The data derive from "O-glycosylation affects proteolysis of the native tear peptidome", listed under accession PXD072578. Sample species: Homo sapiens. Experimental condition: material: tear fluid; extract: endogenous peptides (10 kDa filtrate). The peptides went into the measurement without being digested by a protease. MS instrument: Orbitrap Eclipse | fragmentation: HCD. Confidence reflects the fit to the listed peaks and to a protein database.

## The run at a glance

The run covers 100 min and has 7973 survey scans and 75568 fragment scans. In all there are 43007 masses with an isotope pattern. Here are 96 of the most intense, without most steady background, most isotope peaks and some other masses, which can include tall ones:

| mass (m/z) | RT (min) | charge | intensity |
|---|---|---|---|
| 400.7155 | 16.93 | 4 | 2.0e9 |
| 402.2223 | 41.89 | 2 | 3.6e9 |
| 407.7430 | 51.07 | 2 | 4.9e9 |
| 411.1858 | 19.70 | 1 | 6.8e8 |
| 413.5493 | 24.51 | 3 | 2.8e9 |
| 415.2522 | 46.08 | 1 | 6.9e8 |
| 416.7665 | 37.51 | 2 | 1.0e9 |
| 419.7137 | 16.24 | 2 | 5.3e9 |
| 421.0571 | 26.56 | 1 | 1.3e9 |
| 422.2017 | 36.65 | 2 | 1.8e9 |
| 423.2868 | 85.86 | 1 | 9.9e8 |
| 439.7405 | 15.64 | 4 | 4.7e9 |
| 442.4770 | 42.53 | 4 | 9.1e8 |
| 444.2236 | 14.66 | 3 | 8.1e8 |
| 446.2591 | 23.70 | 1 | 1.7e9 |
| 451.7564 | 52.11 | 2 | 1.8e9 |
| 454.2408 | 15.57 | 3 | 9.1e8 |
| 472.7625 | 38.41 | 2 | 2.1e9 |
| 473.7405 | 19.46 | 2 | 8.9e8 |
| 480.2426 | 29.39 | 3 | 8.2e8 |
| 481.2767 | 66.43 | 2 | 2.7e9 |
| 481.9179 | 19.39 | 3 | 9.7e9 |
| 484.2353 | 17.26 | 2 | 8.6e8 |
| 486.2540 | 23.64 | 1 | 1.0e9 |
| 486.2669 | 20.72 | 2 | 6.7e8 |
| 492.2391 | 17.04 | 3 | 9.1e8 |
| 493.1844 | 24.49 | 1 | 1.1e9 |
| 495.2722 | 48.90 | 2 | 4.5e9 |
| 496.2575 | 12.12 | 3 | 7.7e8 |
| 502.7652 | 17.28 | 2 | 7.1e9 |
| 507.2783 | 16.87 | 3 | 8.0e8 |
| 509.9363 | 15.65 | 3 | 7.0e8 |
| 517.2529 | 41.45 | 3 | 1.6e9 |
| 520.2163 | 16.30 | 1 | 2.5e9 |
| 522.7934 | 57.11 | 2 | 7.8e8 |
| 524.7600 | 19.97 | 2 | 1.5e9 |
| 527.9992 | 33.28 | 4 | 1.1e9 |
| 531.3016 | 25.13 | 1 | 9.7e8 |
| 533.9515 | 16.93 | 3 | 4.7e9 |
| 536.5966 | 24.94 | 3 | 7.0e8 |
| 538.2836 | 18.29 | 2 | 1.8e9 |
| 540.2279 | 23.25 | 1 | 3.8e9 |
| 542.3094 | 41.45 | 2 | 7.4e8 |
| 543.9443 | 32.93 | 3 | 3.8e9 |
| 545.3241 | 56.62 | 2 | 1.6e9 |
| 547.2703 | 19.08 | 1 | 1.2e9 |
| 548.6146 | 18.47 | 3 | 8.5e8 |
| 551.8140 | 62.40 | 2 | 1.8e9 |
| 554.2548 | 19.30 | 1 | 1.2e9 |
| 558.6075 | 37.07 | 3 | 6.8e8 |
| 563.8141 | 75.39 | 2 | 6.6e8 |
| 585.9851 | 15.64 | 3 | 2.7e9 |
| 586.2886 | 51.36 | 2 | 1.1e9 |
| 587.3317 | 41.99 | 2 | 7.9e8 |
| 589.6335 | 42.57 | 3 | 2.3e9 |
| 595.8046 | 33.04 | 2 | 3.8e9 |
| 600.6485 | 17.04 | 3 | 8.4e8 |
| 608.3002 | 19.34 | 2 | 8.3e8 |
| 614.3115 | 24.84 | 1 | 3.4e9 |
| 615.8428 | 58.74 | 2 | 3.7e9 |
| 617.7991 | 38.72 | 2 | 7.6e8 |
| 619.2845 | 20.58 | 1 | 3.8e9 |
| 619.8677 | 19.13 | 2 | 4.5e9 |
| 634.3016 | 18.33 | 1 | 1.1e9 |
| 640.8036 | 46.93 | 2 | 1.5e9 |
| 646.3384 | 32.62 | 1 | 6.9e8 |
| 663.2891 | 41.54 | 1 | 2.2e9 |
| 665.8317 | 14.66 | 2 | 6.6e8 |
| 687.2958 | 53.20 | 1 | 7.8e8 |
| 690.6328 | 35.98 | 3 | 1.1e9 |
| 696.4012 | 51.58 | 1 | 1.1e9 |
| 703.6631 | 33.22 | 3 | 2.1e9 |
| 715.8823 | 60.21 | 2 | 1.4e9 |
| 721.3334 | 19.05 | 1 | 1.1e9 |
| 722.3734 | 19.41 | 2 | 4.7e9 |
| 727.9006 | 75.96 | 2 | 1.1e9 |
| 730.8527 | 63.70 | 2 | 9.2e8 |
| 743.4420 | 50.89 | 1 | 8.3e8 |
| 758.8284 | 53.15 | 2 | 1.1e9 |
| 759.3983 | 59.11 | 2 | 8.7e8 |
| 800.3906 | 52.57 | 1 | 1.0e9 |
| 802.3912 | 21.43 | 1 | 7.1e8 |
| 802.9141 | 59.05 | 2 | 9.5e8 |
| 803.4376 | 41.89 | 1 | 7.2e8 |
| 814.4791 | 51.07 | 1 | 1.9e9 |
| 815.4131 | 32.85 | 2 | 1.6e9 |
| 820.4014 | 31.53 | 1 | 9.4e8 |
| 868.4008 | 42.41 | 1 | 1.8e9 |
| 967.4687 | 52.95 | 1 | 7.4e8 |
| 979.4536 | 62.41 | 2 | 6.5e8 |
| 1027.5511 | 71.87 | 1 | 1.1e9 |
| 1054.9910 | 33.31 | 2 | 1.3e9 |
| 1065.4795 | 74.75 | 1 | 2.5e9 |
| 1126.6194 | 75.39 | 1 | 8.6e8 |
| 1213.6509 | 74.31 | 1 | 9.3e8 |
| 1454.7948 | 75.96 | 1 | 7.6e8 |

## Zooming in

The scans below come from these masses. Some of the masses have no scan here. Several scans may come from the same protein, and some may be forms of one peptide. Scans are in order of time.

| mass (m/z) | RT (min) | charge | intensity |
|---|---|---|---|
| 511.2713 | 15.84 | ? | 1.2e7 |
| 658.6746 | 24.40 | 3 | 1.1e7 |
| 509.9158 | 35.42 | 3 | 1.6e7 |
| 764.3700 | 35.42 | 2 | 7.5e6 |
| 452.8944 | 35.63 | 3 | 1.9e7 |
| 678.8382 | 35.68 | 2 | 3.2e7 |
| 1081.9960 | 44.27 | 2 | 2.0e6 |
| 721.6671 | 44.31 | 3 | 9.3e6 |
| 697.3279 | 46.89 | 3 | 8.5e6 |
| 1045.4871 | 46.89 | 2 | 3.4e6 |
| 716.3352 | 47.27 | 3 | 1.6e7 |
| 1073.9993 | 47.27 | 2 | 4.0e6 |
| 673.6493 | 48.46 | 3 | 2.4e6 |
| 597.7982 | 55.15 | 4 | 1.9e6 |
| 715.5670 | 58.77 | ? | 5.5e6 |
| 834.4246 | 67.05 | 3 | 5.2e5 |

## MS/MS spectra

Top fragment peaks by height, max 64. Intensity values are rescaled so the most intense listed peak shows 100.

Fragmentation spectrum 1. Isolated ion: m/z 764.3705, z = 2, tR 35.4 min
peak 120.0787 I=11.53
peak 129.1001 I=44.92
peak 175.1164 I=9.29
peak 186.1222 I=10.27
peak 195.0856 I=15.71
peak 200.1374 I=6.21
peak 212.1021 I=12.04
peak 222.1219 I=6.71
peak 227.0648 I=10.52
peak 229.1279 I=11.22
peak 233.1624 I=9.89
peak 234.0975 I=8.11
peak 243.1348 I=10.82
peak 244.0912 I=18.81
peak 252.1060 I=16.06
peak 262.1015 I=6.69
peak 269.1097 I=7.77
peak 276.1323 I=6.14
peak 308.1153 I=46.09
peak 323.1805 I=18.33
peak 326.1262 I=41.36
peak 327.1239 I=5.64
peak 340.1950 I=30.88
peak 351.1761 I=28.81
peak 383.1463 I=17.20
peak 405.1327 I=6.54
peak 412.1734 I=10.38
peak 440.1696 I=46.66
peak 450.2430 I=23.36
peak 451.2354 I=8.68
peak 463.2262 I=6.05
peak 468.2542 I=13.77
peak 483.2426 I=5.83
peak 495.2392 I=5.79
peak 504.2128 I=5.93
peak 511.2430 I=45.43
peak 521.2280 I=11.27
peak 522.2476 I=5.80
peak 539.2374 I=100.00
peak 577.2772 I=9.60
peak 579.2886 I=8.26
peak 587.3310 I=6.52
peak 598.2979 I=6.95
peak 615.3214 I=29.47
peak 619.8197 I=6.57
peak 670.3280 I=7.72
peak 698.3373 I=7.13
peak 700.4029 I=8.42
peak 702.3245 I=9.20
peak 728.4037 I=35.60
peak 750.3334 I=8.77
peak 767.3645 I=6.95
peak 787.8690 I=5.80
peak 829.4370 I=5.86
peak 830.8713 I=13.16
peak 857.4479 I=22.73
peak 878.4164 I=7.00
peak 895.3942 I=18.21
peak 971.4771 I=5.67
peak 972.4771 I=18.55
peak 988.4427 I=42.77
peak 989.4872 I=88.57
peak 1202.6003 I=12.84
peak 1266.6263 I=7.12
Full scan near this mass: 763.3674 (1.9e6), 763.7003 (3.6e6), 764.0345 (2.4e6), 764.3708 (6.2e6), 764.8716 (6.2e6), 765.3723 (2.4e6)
Call: GMHGGVPGGKQFIEN
Est. probability: 99%
Explained peaks:
120.0787 → Imm-F
186.1222 → int GK
195.0856 → int HG
212.1021 → int PGG
244.0912 → y2-H2O+
252.1060 → int HGG
262.1015 → y2+
276.1323 → int QF
308.1153 → b3-H2O+
326.1262 → b3+
340.1950 → int PGGK
351.1761 → int HGGV
383.1463 → b4+
412.1734 → a5+
440.1696 → b5+
468.2542 → int PGGKQ
495.2392 → b11-NH3++
511.2430 → a6+
521.2280 → b6-H2O+
522.2476 → y4+
539.2374 → b6+
577.2772 → b12++
615.3214 → int PGGKQF
670.3280 → y13++
698.3373 → b14++
750.3334 → b9+
878.4164 → b10+
971.4771 → y9-H2O+
972.4771 → y9-NH3+
989.4872 → y9+
1202.6003 → y12+
1266.6263 → b13+

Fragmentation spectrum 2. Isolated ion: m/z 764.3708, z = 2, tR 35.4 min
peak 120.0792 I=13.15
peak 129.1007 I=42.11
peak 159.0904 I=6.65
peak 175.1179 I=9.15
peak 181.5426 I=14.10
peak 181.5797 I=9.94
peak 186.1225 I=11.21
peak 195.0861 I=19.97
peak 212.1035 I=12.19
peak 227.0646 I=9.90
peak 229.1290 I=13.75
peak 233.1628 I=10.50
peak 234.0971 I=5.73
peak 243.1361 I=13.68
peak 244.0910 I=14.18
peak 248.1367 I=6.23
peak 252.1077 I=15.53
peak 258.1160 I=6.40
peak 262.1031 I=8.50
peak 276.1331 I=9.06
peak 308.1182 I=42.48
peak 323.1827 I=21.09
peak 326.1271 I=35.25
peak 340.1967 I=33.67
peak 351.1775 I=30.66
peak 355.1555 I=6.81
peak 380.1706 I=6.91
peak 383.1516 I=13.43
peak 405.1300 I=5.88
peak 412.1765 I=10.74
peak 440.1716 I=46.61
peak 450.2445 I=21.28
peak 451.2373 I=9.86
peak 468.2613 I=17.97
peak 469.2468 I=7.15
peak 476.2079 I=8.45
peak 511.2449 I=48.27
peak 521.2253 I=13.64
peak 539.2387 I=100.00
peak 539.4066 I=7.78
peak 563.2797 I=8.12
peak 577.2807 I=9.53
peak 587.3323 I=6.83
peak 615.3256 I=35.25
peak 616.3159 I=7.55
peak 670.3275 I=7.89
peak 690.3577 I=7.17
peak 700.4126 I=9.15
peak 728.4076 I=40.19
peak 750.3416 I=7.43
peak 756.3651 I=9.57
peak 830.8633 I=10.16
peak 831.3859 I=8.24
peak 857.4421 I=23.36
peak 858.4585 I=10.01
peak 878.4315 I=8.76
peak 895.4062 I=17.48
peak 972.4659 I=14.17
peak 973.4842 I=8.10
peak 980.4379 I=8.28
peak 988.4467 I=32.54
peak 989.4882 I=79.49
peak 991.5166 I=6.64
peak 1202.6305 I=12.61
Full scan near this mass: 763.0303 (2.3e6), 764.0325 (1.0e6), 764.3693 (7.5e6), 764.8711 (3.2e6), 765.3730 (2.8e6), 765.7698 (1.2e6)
Same precursor as scan 1 and at about the same time. The peaks in common include that scan's b4+, b5+, b6+, b9+, b10+, b12++, y2+ and y9+.
Call: GMHGGVPGGKQFIEN
Est. probability: 99%
Explained peaks:
120.0792 → Imm-F
212.1035 → int PGG
244.0910 → y2-H2O+
252.1077 → int HGG
262.1031 → y2+
308.1182 → b3-H2O+
326.1271 → b3+
340.1967 → int PGGK
351.1775 → int HGGV
355.1555 → a4+
383.1516 → b4+
412.1765 → a5+
440.1716 → b5+
511.2449 → a6+
521.2253 → b6-H2O+
539.2387 → b6+
577.2807 → b12++
615.3256 → int PGGKQF
750.3416 → b9+
878.4315 → b10+
972.4659 → y9-NH3+
989.4882 → y9+
1202.6305 → y12+

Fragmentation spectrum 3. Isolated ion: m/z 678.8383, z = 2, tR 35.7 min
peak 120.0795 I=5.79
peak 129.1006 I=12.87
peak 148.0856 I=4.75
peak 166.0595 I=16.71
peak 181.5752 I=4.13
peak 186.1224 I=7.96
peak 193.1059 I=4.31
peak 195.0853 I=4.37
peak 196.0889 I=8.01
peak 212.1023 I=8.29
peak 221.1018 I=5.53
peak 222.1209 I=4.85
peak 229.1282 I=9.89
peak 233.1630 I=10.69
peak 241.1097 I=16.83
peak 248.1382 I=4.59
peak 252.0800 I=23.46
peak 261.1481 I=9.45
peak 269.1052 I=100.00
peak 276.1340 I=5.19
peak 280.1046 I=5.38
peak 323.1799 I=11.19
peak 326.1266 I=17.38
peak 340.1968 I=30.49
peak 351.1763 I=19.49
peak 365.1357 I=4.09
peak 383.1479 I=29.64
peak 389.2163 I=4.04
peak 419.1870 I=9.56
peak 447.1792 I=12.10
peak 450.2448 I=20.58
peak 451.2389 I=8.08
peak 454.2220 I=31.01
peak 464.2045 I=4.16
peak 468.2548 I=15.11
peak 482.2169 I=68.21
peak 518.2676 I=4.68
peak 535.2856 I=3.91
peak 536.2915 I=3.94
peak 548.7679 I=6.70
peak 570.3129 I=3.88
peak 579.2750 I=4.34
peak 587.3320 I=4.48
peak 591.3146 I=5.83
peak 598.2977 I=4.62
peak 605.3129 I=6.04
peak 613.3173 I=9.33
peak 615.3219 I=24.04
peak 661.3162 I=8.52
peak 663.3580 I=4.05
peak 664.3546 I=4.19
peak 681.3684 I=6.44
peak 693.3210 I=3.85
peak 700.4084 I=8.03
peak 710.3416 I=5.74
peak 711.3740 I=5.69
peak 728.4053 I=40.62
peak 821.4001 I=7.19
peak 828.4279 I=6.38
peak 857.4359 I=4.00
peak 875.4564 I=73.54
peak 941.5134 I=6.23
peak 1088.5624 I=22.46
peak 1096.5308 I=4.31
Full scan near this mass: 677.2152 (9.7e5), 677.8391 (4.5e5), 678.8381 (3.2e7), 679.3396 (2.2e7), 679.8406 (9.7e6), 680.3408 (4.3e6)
Call: MHGGVPGGKQFIE
Est. probability: 99%
Explained peaks:
120.0795 → Imm-F
186.1224 → int GK
195.0853 → int HG
212.1023 → int PGG
241.1097 → a2+
248.1382 → int QF-CO
261.1481 → y2+
269.1052 → b2+
276.1340 → int QF
326.1266 → b3+
340.1968 → int PGGK
351.1763 → int HGGV
365.1357 → b4-H2O+
383.1479 → b4+
389.2163 → int QFI
454.2220 → a5+
464.2045 → b5-H2O+
468.2548 → int PGGKQ
482.2169 → b5+
548.7679 → b11++
579.2750 → b6+
605.3129 → b12++
613.3173 → y12++
615.3219 → int PGGKQF
664.3546 → y5+
693.3210 → b8+
821.4001 → b9+
857.4359 → y8-H2O+
875.4564 → y8+
1088.5624 → y11+
1096.5308 → b11+

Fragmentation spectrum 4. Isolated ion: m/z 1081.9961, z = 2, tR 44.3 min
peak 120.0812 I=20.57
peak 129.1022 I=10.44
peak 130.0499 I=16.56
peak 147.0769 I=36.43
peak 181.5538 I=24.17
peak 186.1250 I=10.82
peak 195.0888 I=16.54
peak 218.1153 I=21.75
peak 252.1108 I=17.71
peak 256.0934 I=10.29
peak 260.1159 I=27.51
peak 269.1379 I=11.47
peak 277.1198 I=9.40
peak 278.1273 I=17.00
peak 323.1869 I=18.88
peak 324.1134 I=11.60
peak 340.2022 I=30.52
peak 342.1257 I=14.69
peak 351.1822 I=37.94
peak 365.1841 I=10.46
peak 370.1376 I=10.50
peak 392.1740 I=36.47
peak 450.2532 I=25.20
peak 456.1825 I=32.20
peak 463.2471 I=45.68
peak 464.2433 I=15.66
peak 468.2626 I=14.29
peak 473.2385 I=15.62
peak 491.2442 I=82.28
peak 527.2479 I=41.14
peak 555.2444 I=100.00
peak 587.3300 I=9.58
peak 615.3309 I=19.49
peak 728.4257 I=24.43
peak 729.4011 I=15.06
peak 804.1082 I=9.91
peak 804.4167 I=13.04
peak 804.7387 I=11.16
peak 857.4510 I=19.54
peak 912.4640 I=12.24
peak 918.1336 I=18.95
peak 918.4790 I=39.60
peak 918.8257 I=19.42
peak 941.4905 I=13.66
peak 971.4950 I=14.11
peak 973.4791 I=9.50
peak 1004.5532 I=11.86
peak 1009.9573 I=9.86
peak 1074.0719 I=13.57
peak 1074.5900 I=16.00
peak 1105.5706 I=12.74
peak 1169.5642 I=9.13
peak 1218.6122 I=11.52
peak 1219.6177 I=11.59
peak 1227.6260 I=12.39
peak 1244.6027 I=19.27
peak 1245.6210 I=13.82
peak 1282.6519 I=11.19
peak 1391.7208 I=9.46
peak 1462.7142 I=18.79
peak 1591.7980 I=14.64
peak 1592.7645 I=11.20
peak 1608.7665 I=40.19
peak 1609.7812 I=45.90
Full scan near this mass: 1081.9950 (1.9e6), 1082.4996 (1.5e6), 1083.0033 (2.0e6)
Call: GM[+15.9949]HGGVPGGKQFIENGSEFAQ
Est. probability: 90%
Explained peaks:
120.0812 → Imm-F
130.0499 → y1-NH3+
147.0769 → y1+
218.1153 → y2+
252.1108 → int HGG
278.1273 → b3-CH4SO+
324.1134 → b3-H2O+
340.2022 → int PGGK
342.1257 → b3+
351.1822 → int HGGV
365.1841 → y3+
392.1740 → b5-CH4SO+
468.2626 → int PGGKQ
555.2444 → b6+
615.3309 → int PGGKQF
1169.5642 → b12+
1282.6519 → b13+
1608.7665 → y15+
1609.7812 → y15+ iso1

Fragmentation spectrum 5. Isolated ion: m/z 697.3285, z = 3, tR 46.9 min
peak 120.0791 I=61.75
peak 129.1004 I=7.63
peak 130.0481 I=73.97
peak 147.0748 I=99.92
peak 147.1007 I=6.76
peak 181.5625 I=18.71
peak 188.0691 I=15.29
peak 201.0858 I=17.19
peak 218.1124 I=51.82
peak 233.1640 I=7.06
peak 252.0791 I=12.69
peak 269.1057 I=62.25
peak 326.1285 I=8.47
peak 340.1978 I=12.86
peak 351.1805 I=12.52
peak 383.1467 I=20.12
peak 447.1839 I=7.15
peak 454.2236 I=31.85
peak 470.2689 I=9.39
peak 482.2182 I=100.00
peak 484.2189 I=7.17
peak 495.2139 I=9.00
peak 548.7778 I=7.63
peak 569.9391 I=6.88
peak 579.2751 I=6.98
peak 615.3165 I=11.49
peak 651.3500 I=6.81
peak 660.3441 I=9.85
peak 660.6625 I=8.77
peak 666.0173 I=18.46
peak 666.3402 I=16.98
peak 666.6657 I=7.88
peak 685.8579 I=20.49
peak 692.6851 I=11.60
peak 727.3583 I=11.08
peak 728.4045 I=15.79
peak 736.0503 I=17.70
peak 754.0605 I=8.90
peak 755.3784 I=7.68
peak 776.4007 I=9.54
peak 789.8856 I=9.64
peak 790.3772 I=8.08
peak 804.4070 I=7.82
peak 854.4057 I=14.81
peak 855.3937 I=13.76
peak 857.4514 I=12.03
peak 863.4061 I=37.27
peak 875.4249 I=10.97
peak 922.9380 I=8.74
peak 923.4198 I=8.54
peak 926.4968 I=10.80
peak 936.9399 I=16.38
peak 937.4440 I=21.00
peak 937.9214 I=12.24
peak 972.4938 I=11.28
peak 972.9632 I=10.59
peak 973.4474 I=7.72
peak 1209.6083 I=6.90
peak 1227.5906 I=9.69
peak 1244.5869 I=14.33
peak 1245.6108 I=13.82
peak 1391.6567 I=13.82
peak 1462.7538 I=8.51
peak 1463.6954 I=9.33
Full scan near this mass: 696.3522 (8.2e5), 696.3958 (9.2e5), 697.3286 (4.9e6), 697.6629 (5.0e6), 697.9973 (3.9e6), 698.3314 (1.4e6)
Against scan 3, the neutral mass is about 733.30 Da heavier. The peaks in common include scan 3's b2+, b3+, b4+, b5+, b6+ and b11++.
Call: MHGGVPGGKQFIENGSEFAQ
Est. probability: 99%
Explained peaks:
120.0791 → Imm-F
130.0481 → y1-NH3+
147.0748 → y1+
201.0858 → y2-NH3+
218.1124 → y2+
269.1057 → b2+
326.1285 → b3+
340.1978 → int PGGK
351.1805 → int HGGV
383.1467 → b4+
454.2236 → a5+
482.2182 → b5+
548.7778 → b11++
579.2751 → b6+
755.3784 → b15++
789.8856 → b16-H2O++
790.3772 → b16-NH3++
854.4057 → y16++
863.4061 → b17++
936.9399 → b18++
937.4440 → b18++ iso1
1209.6083 → b12+

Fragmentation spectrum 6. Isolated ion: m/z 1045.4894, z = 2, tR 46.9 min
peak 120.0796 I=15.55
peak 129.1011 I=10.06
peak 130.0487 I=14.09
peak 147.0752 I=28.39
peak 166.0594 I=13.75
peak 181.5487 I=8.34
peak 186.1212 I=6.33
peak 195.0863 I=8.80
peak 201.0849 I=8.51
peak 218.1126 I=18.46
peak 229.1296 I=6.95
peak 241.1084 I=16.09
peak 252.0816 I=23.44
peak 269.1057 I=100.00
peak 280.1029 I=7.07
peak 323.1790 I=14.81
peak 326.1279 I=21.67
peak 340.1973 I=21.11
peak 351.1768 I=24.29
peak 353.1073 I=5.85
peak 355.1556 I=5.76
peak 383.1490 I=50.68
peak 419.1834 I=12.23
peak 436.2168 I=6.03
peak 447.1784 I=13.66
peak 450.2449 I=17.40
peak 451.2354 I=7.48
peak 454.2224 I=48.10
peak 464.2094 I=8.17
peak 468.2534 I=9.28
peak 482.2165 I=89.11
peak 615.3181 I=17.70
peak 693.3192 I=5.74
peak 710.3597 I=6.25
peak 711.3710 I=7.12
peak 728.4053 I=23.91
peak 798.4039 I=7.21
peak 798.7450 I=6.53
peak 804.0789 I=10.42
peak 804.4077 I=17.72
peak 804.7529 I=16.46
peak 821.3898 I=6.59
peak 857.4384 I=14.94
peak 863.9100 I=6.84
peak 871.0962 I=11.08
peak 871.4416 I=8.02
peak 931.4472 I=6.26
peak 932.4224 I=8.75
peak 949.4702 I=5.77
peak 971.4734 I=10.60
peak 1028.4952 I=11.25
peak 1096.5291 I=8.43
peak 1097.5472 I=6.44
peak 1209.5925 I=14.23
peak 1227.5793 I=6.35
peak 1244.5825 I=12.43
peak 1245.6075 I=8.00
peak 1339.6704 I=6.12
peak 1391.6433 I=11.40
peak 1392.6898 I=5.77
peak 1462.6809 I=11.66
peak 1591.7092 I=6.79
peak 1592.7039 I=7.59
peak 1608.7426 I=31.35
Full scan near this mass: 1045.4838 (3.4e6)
Same neutral mass as scan 5, at another charge and at about the same time. Recurring here: that scan's b2+, b3+, b4+, b5+, y1+ and y2+.
Call: MHGGVPGGKQFIENGSEFAQ
Est. probability: 90%
Explained peaks:
120.0796 → Imm-F
130.0487 → y1-NH3+
147.0752 → y1+
186.1212 → int GK
195.0863 → int HG
201.0849 → y2-NH3+
218.1126 → y2+
241.1084 → a2+
269.1057 → b2+
326.1279 → b3+
340.1973 → int PGGK
351.1768 → int HGGV
355.1556 → a4+
383.1490 → b4+
454.2224 → a5+
464.2094 → b5-H2O+
468.2534 → int PGGKQ
482.2165 → b5+
693.3192 → b8+
931.4472 → b10-H2O+
932.4224 → b10-NH3+
949.4702 → b10+
1096.5291 → b11+
1591.7092 → y15-NH3+
1592.7039 → y15-NH3+ iso1
1608.7426 → y15+

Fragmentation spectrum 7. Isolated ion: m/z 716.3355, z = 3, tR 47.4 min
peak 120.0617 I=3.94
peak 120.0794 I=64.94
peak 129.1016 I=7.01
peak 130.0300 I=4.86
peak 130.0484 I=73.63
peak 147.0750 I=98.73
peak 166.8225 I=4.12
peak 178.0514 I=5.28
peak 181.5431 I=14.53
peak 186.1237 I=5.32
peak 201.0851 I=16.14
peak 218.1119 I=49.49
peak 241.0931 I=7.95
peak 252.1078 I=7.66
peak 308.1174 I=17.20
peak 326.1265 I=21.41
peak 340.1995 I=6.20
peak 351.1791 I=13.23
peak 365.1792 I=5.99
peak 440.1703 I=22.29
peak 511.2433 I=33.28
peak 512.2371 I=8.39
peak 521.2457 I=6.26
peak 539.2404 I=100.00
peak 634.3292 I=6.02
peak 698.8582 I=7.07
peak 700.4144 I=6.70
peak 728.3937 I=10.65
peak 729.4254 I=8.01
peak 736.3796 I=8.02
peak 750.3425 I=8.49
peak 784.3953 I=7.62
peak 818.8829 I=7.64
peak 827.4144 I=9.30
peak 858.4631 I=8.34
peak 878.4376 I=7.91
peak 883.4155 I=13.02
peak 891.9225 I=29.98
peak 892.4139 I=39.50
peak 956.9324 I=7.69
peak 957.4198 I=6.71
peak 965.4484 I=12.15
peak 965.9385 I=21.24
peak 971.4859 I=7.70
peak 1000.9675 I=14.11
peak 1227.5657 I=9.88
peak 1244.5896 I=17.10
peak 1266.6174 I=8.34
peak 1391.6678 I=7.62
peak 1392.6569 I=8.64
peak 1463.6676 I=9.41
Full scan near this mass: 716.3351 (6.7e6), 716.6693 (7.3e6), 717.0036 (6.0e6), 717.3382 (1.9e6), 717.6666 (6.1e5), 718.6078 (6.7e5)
Compared with scan 4, the neutral mass is about 15.99 Da lighter. Recurring here: that scan's y1+, y2+ and y3+. Moved by the same mass: scan 4's b3+ to 326.1265, b6+ to 539.2404.
Call: GMHGGVPGGKQFIENGSEFAQ
Est. probability: 90%
Explained peaks:
120.0794 → Imm-F
130.0484 → y1-NH3+
147.0750 → y1+
186.1237 → int GK
201.0851 → y2-NH3+
218.1119 → y2+
252.1078 → int HGG
308.1174 → b3-H2O+
326.1265 → b3+
340.1995 → int PGGK
351.1791 → int HGGV
365.1792 → y3+
440.1703 → b5+
511.2433 → a6+
539.2404 → b6+
750.3425 → b9+
818.8829 → b17-NH3++
878.4376 → b10+
883.4155 → b18-NH3++
891.9225 → b18++
956.9324 → b19-NH3++
965.4484 → b19++
1000.9675 → b20++
1266.6174 → b13+

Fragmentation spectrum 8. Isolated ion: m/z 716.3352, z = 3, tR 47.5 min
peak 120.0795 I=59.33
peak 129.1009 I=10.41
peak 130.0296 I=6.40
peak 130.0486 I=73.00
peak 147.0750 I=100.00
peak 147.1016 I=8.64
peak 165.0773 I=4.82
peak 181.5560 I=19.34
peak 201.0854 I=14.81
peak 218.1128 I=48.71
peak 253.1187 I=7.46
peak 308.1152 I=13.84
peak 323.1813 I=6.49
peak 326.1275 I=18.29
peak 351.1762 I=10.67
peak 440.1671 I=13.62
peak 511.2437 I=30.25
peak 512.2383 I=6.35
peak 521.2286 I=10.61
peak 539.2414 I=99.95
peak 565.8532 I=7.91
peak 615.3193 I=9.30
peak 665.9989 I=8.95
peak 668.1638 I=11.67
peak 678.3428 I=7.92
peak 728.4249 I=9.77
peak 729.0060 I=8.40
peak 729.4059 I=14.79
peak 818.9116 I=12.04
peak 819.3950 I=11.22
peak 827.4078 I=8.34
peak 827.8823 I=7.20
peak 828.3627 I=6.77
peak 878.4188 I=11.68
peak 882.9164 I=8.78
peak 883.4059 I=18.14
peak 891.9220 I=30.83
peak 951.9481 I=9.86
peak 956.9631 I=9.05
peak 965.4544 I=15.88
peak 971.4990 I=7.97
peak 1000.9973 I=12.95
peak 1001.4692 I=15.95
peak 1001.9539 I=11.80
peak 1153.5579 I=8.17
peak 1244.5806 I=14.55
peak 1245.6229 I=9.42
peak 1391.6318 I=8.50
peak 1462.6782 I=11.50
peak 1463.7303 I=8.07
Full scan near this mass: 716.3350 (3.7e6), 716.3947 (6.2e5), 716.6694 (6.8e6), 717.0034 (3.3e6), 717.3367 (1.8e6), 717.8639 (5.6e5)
Same precursor as scan 7 and at about the same time. Recurring here: scan 7's b3+, b5+, b6+, b10+, b18++, b19++, y1+ and y2+.
Call: GMHGGVPGGKQFIENGSEFAQ
Est. probability: 99%
Explained peaks:
120.0795 → Imm-F
130.0486 → y1-NH3+
147.0750 → y1+
201.0854 → y2-NH3+
218.1128 → y2+
308.1152 → b3-H2O+
326.1275 → b3+
351.1762 → int HGGV
440.1671 → b5+
511.2437 → a6+
521.2286 → b6-H2O+
539.2414 → b6+
615.3193 → int PGGKQF
827.4078 → b17++
878.4188 → b10+
882.9164 → y17++
883.4059 → b18-NH3++
891.9220 → b18++
965.4544 → b19++
1153.5579 → b12+

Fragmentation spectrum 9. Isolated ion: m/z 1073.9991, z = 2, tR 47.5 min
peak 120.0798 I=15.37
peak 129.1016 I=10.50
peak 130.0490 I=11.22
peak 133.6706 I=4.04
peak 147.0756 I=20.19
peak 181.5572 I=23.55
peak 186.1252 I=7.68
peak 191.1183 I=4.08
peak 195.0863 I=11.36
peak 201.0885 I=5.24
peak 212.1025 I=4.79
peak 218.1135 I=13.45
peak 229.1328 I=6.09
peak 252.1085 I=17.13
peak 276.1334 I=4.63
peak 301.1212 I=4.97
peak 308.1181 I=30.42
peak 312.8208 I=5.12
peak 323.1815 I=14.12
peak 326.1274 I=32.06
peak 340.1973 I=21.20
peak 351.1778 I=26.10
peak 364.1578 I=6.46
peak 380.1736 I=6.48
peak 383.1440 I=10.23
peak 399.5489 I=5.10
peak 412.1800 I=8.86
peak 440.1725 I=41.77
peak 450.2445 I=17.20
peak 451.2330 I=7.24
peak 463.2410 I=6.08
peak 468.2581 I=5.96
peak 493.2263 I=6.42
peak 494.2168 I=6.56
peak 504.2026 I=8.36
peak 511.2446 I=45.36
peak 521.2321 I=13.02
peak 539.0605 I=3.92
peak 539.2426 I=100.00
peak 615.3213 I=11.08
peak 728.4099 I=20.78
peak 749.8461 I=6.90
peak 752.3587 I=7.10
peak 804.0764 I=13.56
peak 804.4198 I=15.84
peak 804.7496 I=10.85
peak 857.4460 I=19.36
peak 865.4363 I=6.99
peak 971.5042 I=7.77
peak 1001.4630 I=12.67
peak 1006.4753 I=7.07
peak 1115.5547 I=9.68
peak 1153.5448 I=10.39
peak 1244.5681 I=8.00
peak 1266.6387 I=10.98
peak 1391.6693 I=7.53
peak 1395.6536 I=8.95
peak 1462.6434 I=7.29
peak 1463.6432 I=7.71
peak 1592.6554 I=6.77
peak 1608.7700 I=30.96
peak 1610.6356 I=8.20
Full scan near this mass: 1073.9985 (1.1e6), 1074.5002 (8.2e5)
Same neutral mass as scan 8, at another charge and at about the same time. Recurring here: that scan's b3+, b5+, b6+, b12+, y1+ and y2+.
Call: GMHGGVPGGKQFIENGSEFAQ
Est. probability: 99%
Explained peaks:
120.0798 → Imm-F
130.0490 → y1-NH3+
147.0756 → y1+
186.1252 → int GK
195.0863 → int HG
201.0885 → y2-NH3+
212.1025 → int PGG
218.1135 → y2+
252.1085 → int HGG
276.1334 → int QF
308.1181 → b3-H2O+
326.1274 → b3+
340.1973 → int PGGK
351.1778 → int HGGV
383.1440 → b4+
440.1725 → b5+
468.2581 → int PGGKQ
494.2168 → y4+
511.2446 → a6+
521.2321 → b6-H2O+
539.2426 → b6+
615.3213 → int PGGKQF
1006.4753 → b11+
1153.5448 → b12+
1266.6387 → b13+
1608.7700 → y15+

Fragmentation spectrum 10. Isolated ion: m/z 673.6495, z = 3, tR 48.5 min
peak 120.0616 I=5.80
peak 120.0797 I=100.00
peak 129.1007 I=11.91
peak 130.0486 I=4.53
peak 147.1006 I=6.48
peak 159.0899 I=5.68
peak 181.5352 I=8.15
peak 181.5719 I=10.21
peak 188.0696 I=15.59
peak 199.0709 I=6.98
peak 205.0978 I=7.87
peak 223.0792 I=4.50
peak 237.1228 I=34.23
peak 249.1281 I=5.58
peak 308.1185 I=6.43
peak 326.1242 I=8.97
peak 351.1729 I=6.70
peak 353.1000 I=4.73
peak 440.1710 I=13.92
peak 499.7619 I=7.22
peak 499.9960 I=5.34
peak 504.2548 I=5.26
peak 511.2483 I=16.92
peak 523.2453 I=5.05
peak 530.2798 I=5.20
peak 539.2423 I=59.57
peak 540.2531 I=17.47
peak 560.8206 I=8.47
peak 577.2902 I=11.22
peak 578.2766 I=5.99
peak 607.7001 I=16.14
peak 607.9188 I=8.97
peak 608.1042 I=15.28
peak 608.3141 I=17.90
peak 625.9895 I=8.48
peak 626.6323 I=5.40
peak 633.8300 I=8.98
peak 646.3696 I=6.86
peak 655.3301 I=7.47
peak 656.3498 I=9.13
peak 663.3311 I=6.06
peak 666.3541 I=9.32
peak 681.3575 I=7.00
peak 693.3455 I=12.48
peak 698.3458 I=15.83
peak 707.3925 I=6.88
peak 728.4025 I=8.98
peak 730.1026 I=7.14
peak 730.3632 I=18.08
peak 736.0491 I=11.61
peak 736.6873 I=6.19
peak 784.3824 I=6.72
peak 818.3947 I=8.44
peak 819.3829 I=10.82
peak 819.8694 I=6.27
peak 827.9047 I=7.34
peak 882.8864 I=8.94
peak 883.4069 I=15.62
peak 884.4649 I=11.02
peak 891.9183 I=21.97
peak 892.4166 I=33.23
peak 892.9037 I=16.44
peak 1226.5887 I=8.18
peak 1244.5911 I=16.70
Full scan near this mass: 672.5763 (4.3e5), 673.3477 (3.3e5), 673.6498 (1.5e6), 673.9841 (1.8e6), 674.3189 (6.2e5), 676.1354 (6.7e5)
Compared with scan 9, this peptide measures about 128.06 Da lighter. The peaks in common include that scan's b3+, b5+ and b6+.
Call: GMHGGVPGGKQFIENGSEFA
Est. probability: 90%
Explained peaks:
120.0797 → Imm-F
237.1228 → y2+
308.1185 → b3-H2O+
326.1242 → b3+
440.1710 → b5+
511.2483 → a6+
539.2423 → b6+
577.2902 → b12++
633.8300 → b13++
698.3458 → b14++
818.3947 → b17-H2O++
883.4069 → b18-NH3++
891.9183 → b18++
892.4166 → b18++ iso1

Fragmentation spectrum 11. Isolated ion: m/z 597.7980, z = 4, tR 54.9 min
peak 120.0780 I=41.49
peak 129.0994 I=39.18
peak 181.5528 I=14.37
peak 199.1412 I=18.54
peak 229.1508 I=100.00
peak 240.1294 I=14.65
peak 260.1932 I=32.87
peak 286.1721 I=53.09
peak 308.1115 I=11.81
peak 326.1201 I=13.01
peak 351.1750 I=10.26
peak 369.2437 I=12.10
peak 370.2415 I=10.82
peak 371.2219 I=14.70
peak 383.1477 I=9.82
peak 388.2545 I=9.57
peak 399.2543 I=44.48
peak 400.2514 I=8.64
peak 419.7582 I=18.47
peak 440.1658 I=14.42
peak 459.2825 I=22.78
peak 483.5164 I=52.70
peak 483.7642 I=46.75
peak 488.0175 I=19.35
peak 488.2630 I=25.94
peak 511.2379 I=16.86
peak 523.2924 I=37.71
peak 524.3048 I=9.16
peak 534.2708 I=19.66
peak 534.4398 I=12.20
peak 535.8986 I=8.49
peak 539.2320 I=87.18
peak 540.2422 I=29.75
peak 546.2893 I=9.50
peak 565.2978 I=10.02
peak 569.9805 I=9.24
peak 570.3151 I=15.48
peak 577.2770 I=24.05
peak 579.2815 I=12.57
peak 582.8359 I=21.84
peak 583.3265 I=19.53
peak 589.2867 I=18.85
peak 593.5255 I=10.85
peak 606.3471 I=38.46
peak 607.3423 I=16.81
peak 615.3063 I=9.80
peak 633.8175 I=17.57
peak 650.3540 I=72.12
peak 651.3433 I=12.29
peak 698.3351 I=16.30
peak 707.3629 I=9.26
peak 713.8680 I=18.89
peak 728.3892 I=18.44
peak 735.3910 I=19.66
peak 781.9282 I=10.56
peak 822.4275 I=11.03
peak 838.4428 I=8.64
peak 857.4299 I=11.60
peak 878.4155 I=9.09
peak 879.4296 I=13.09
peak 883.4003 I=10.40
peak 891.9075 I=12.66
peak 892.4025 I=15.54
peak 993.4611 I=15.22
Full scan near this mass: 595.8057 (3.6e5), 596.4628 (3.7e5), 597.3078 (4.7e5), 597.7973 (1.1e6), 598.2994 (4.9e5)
Against scan 7, this peptide measures about 241.18 Da heavier. Shared peaks include that scan's b3+, b5+, b6+ and b18++. Shifted by that mass: scan 7's y1+ to 388.2545 (y3+ here), y2+ to 459.2825 (y4+ here), y3+ to 606.3471 (y5+ here).
Call: GMHGGVPGGKQFIENGSEFAQKL
Est. probability: 99%
Explained peaks:
120.0780 → Imm-F
260.1932 → y2+
308.1115 → b3-H2O+
326.1201 → b3+
351.1750 → int HGGV
370.2415 → y3-H2O+
371.2219 → y3-NH3+
383.1477 → b4+
388.2545 → y3+
440.1658 → b5+
459.2825 → y4+
511.2379 → a6+
539.2320 → b6+
577.2770 → b12++
593.5255 → p-NH3++++
606.3471 → y5+
633.8175 → b13++
698.3351 → b14++
735.3910 → y6+
822.4275 → y7+
878.4155 → b10+
883.4003 → b18-NH3++
891.9075 → b18++
892.4025 → b18++ iso1

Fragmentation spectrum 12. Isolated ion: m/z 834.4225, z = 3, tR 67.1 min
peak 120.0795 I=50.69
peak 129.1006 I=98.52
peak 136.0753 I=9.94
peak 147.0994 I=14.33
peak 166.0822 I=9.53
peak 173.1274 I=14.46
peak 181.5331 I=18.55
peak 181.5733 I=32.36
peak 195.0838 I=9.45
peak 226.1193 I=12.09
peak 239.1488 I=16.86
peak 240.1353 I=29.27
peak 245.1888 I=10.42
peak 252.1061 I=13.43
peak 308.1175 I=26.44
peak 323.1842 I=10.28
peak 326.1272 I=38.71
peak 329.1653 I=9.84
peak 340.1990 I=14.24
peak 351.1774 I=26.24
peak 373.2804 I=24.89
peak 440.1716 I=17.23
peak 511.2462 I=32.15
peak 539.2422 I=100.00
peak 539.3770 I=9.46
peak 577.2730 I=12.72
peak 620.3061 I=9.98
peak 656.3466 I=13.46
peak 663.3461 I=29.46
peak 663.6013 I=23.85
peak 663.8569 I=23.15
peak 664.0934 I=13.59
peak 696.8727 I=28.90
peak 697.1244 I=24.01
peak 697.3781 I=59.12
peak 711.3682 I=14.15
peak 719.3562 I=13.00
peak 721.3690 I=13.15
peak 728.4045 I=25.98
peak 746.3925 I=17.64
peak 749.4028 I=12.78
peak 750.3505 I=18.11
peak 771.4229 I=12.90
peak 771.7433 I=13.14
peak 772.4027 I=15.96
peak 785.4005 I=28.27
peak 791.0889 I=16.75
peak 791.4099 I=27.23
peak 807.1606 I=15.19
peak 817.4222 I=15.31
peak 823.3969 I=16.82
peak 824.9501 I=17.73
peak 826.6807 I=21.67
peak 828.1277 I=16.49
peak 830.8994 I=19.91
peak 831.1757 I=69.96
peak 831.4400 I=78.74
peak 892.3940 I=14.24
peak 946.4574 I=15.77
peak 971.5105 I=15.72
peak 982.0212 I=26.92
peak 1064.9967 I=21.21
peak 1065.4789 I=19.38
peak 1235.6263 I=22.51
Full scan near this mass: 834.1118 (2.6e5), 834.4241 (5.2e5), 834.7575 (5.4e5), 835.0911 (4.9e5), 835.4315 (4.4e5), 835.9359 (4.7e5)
Compared with scan 11, the neutral mass is about 113.08 Da heavier. The peaks in common include scan 11's b3+, b5+, b6+ and b12++. Moved by the same mass: scan 11's y2+ to 373.2804 (y3+ here).
Call: GMHGGVPGGKQFIENGSEFAQKLL
Est. probability: 90%
Explained peaks:
120.0795 → Imm-F
245.1888 → y2+
308.1175 → b3-H2O+
326.1272 → b3+
340.1990 → int PGGK
351.1774 → int HGGV
373.2804 → y3+
440.1716 → b5+
511.2462 → a6+
539.2422 → b6+
577.2730 → b12++
982.0212 → y18++
1064.9967 → b21++
1235.6263 → y11+

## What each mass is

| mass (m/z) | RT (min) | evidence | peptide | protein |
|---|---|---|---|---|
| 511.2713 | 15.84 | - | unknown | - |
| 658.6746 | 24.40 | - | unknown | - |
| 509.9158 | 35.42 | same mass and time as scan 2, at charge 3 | GMHGGVPGGKQFIEN | LACRT |
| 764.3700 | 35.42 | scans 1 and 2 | GMHGGVPGGKQFIEN | LACRT |
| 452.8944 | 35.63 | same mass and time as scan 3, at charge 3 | MHGGVPGGKQFIE | LACRT |
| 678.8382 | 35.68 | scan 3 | MHGGVPGGKQFIE | LACRT |
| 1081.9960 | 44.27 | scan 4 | GM[+15.9949]HGGVPGGKQFIENGSEFAQ | LACRT |
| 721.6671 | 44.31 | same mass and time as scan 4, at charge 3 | GM[+15.9949]HGGVPGGKQFIENGSEFAQ | LACRT |
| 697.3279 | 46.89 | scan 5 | MHGGVPGGKQFIENGSEFAQ | LACRT |
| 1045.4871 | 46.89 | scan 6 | MHGGVPGGKQFIENGSEFAQ | LACRT |
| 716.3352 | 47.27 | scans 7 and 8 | GMHGGVPGGKQFIENGSEFAQ | LACRT |
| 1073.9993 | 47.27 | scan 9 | GMHGGVPGGKQFIENGSEFAQ | LACRT |
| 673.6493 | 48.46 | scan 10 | GMHGGVPGGKQFIENGSEFA | LACRT |
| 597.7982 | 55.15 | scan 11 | GMHGGVPGGKQFIENGSEFAQKL | LACRT |
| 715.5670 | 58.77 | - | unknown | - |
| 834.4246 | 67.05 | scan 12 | GMHGGVPGGKQFIENGSEFAQKLL | LACRT |

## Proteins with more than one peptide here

- Scans 1, 2, 3, 4, 5, 6, 7, 8, 9, 10, 11 and 12: 7 peptides of Extracellular glycoprotein lacritin (LACRT, Q9GZZ8). These scans cover residues 105-128 of its 138 residues.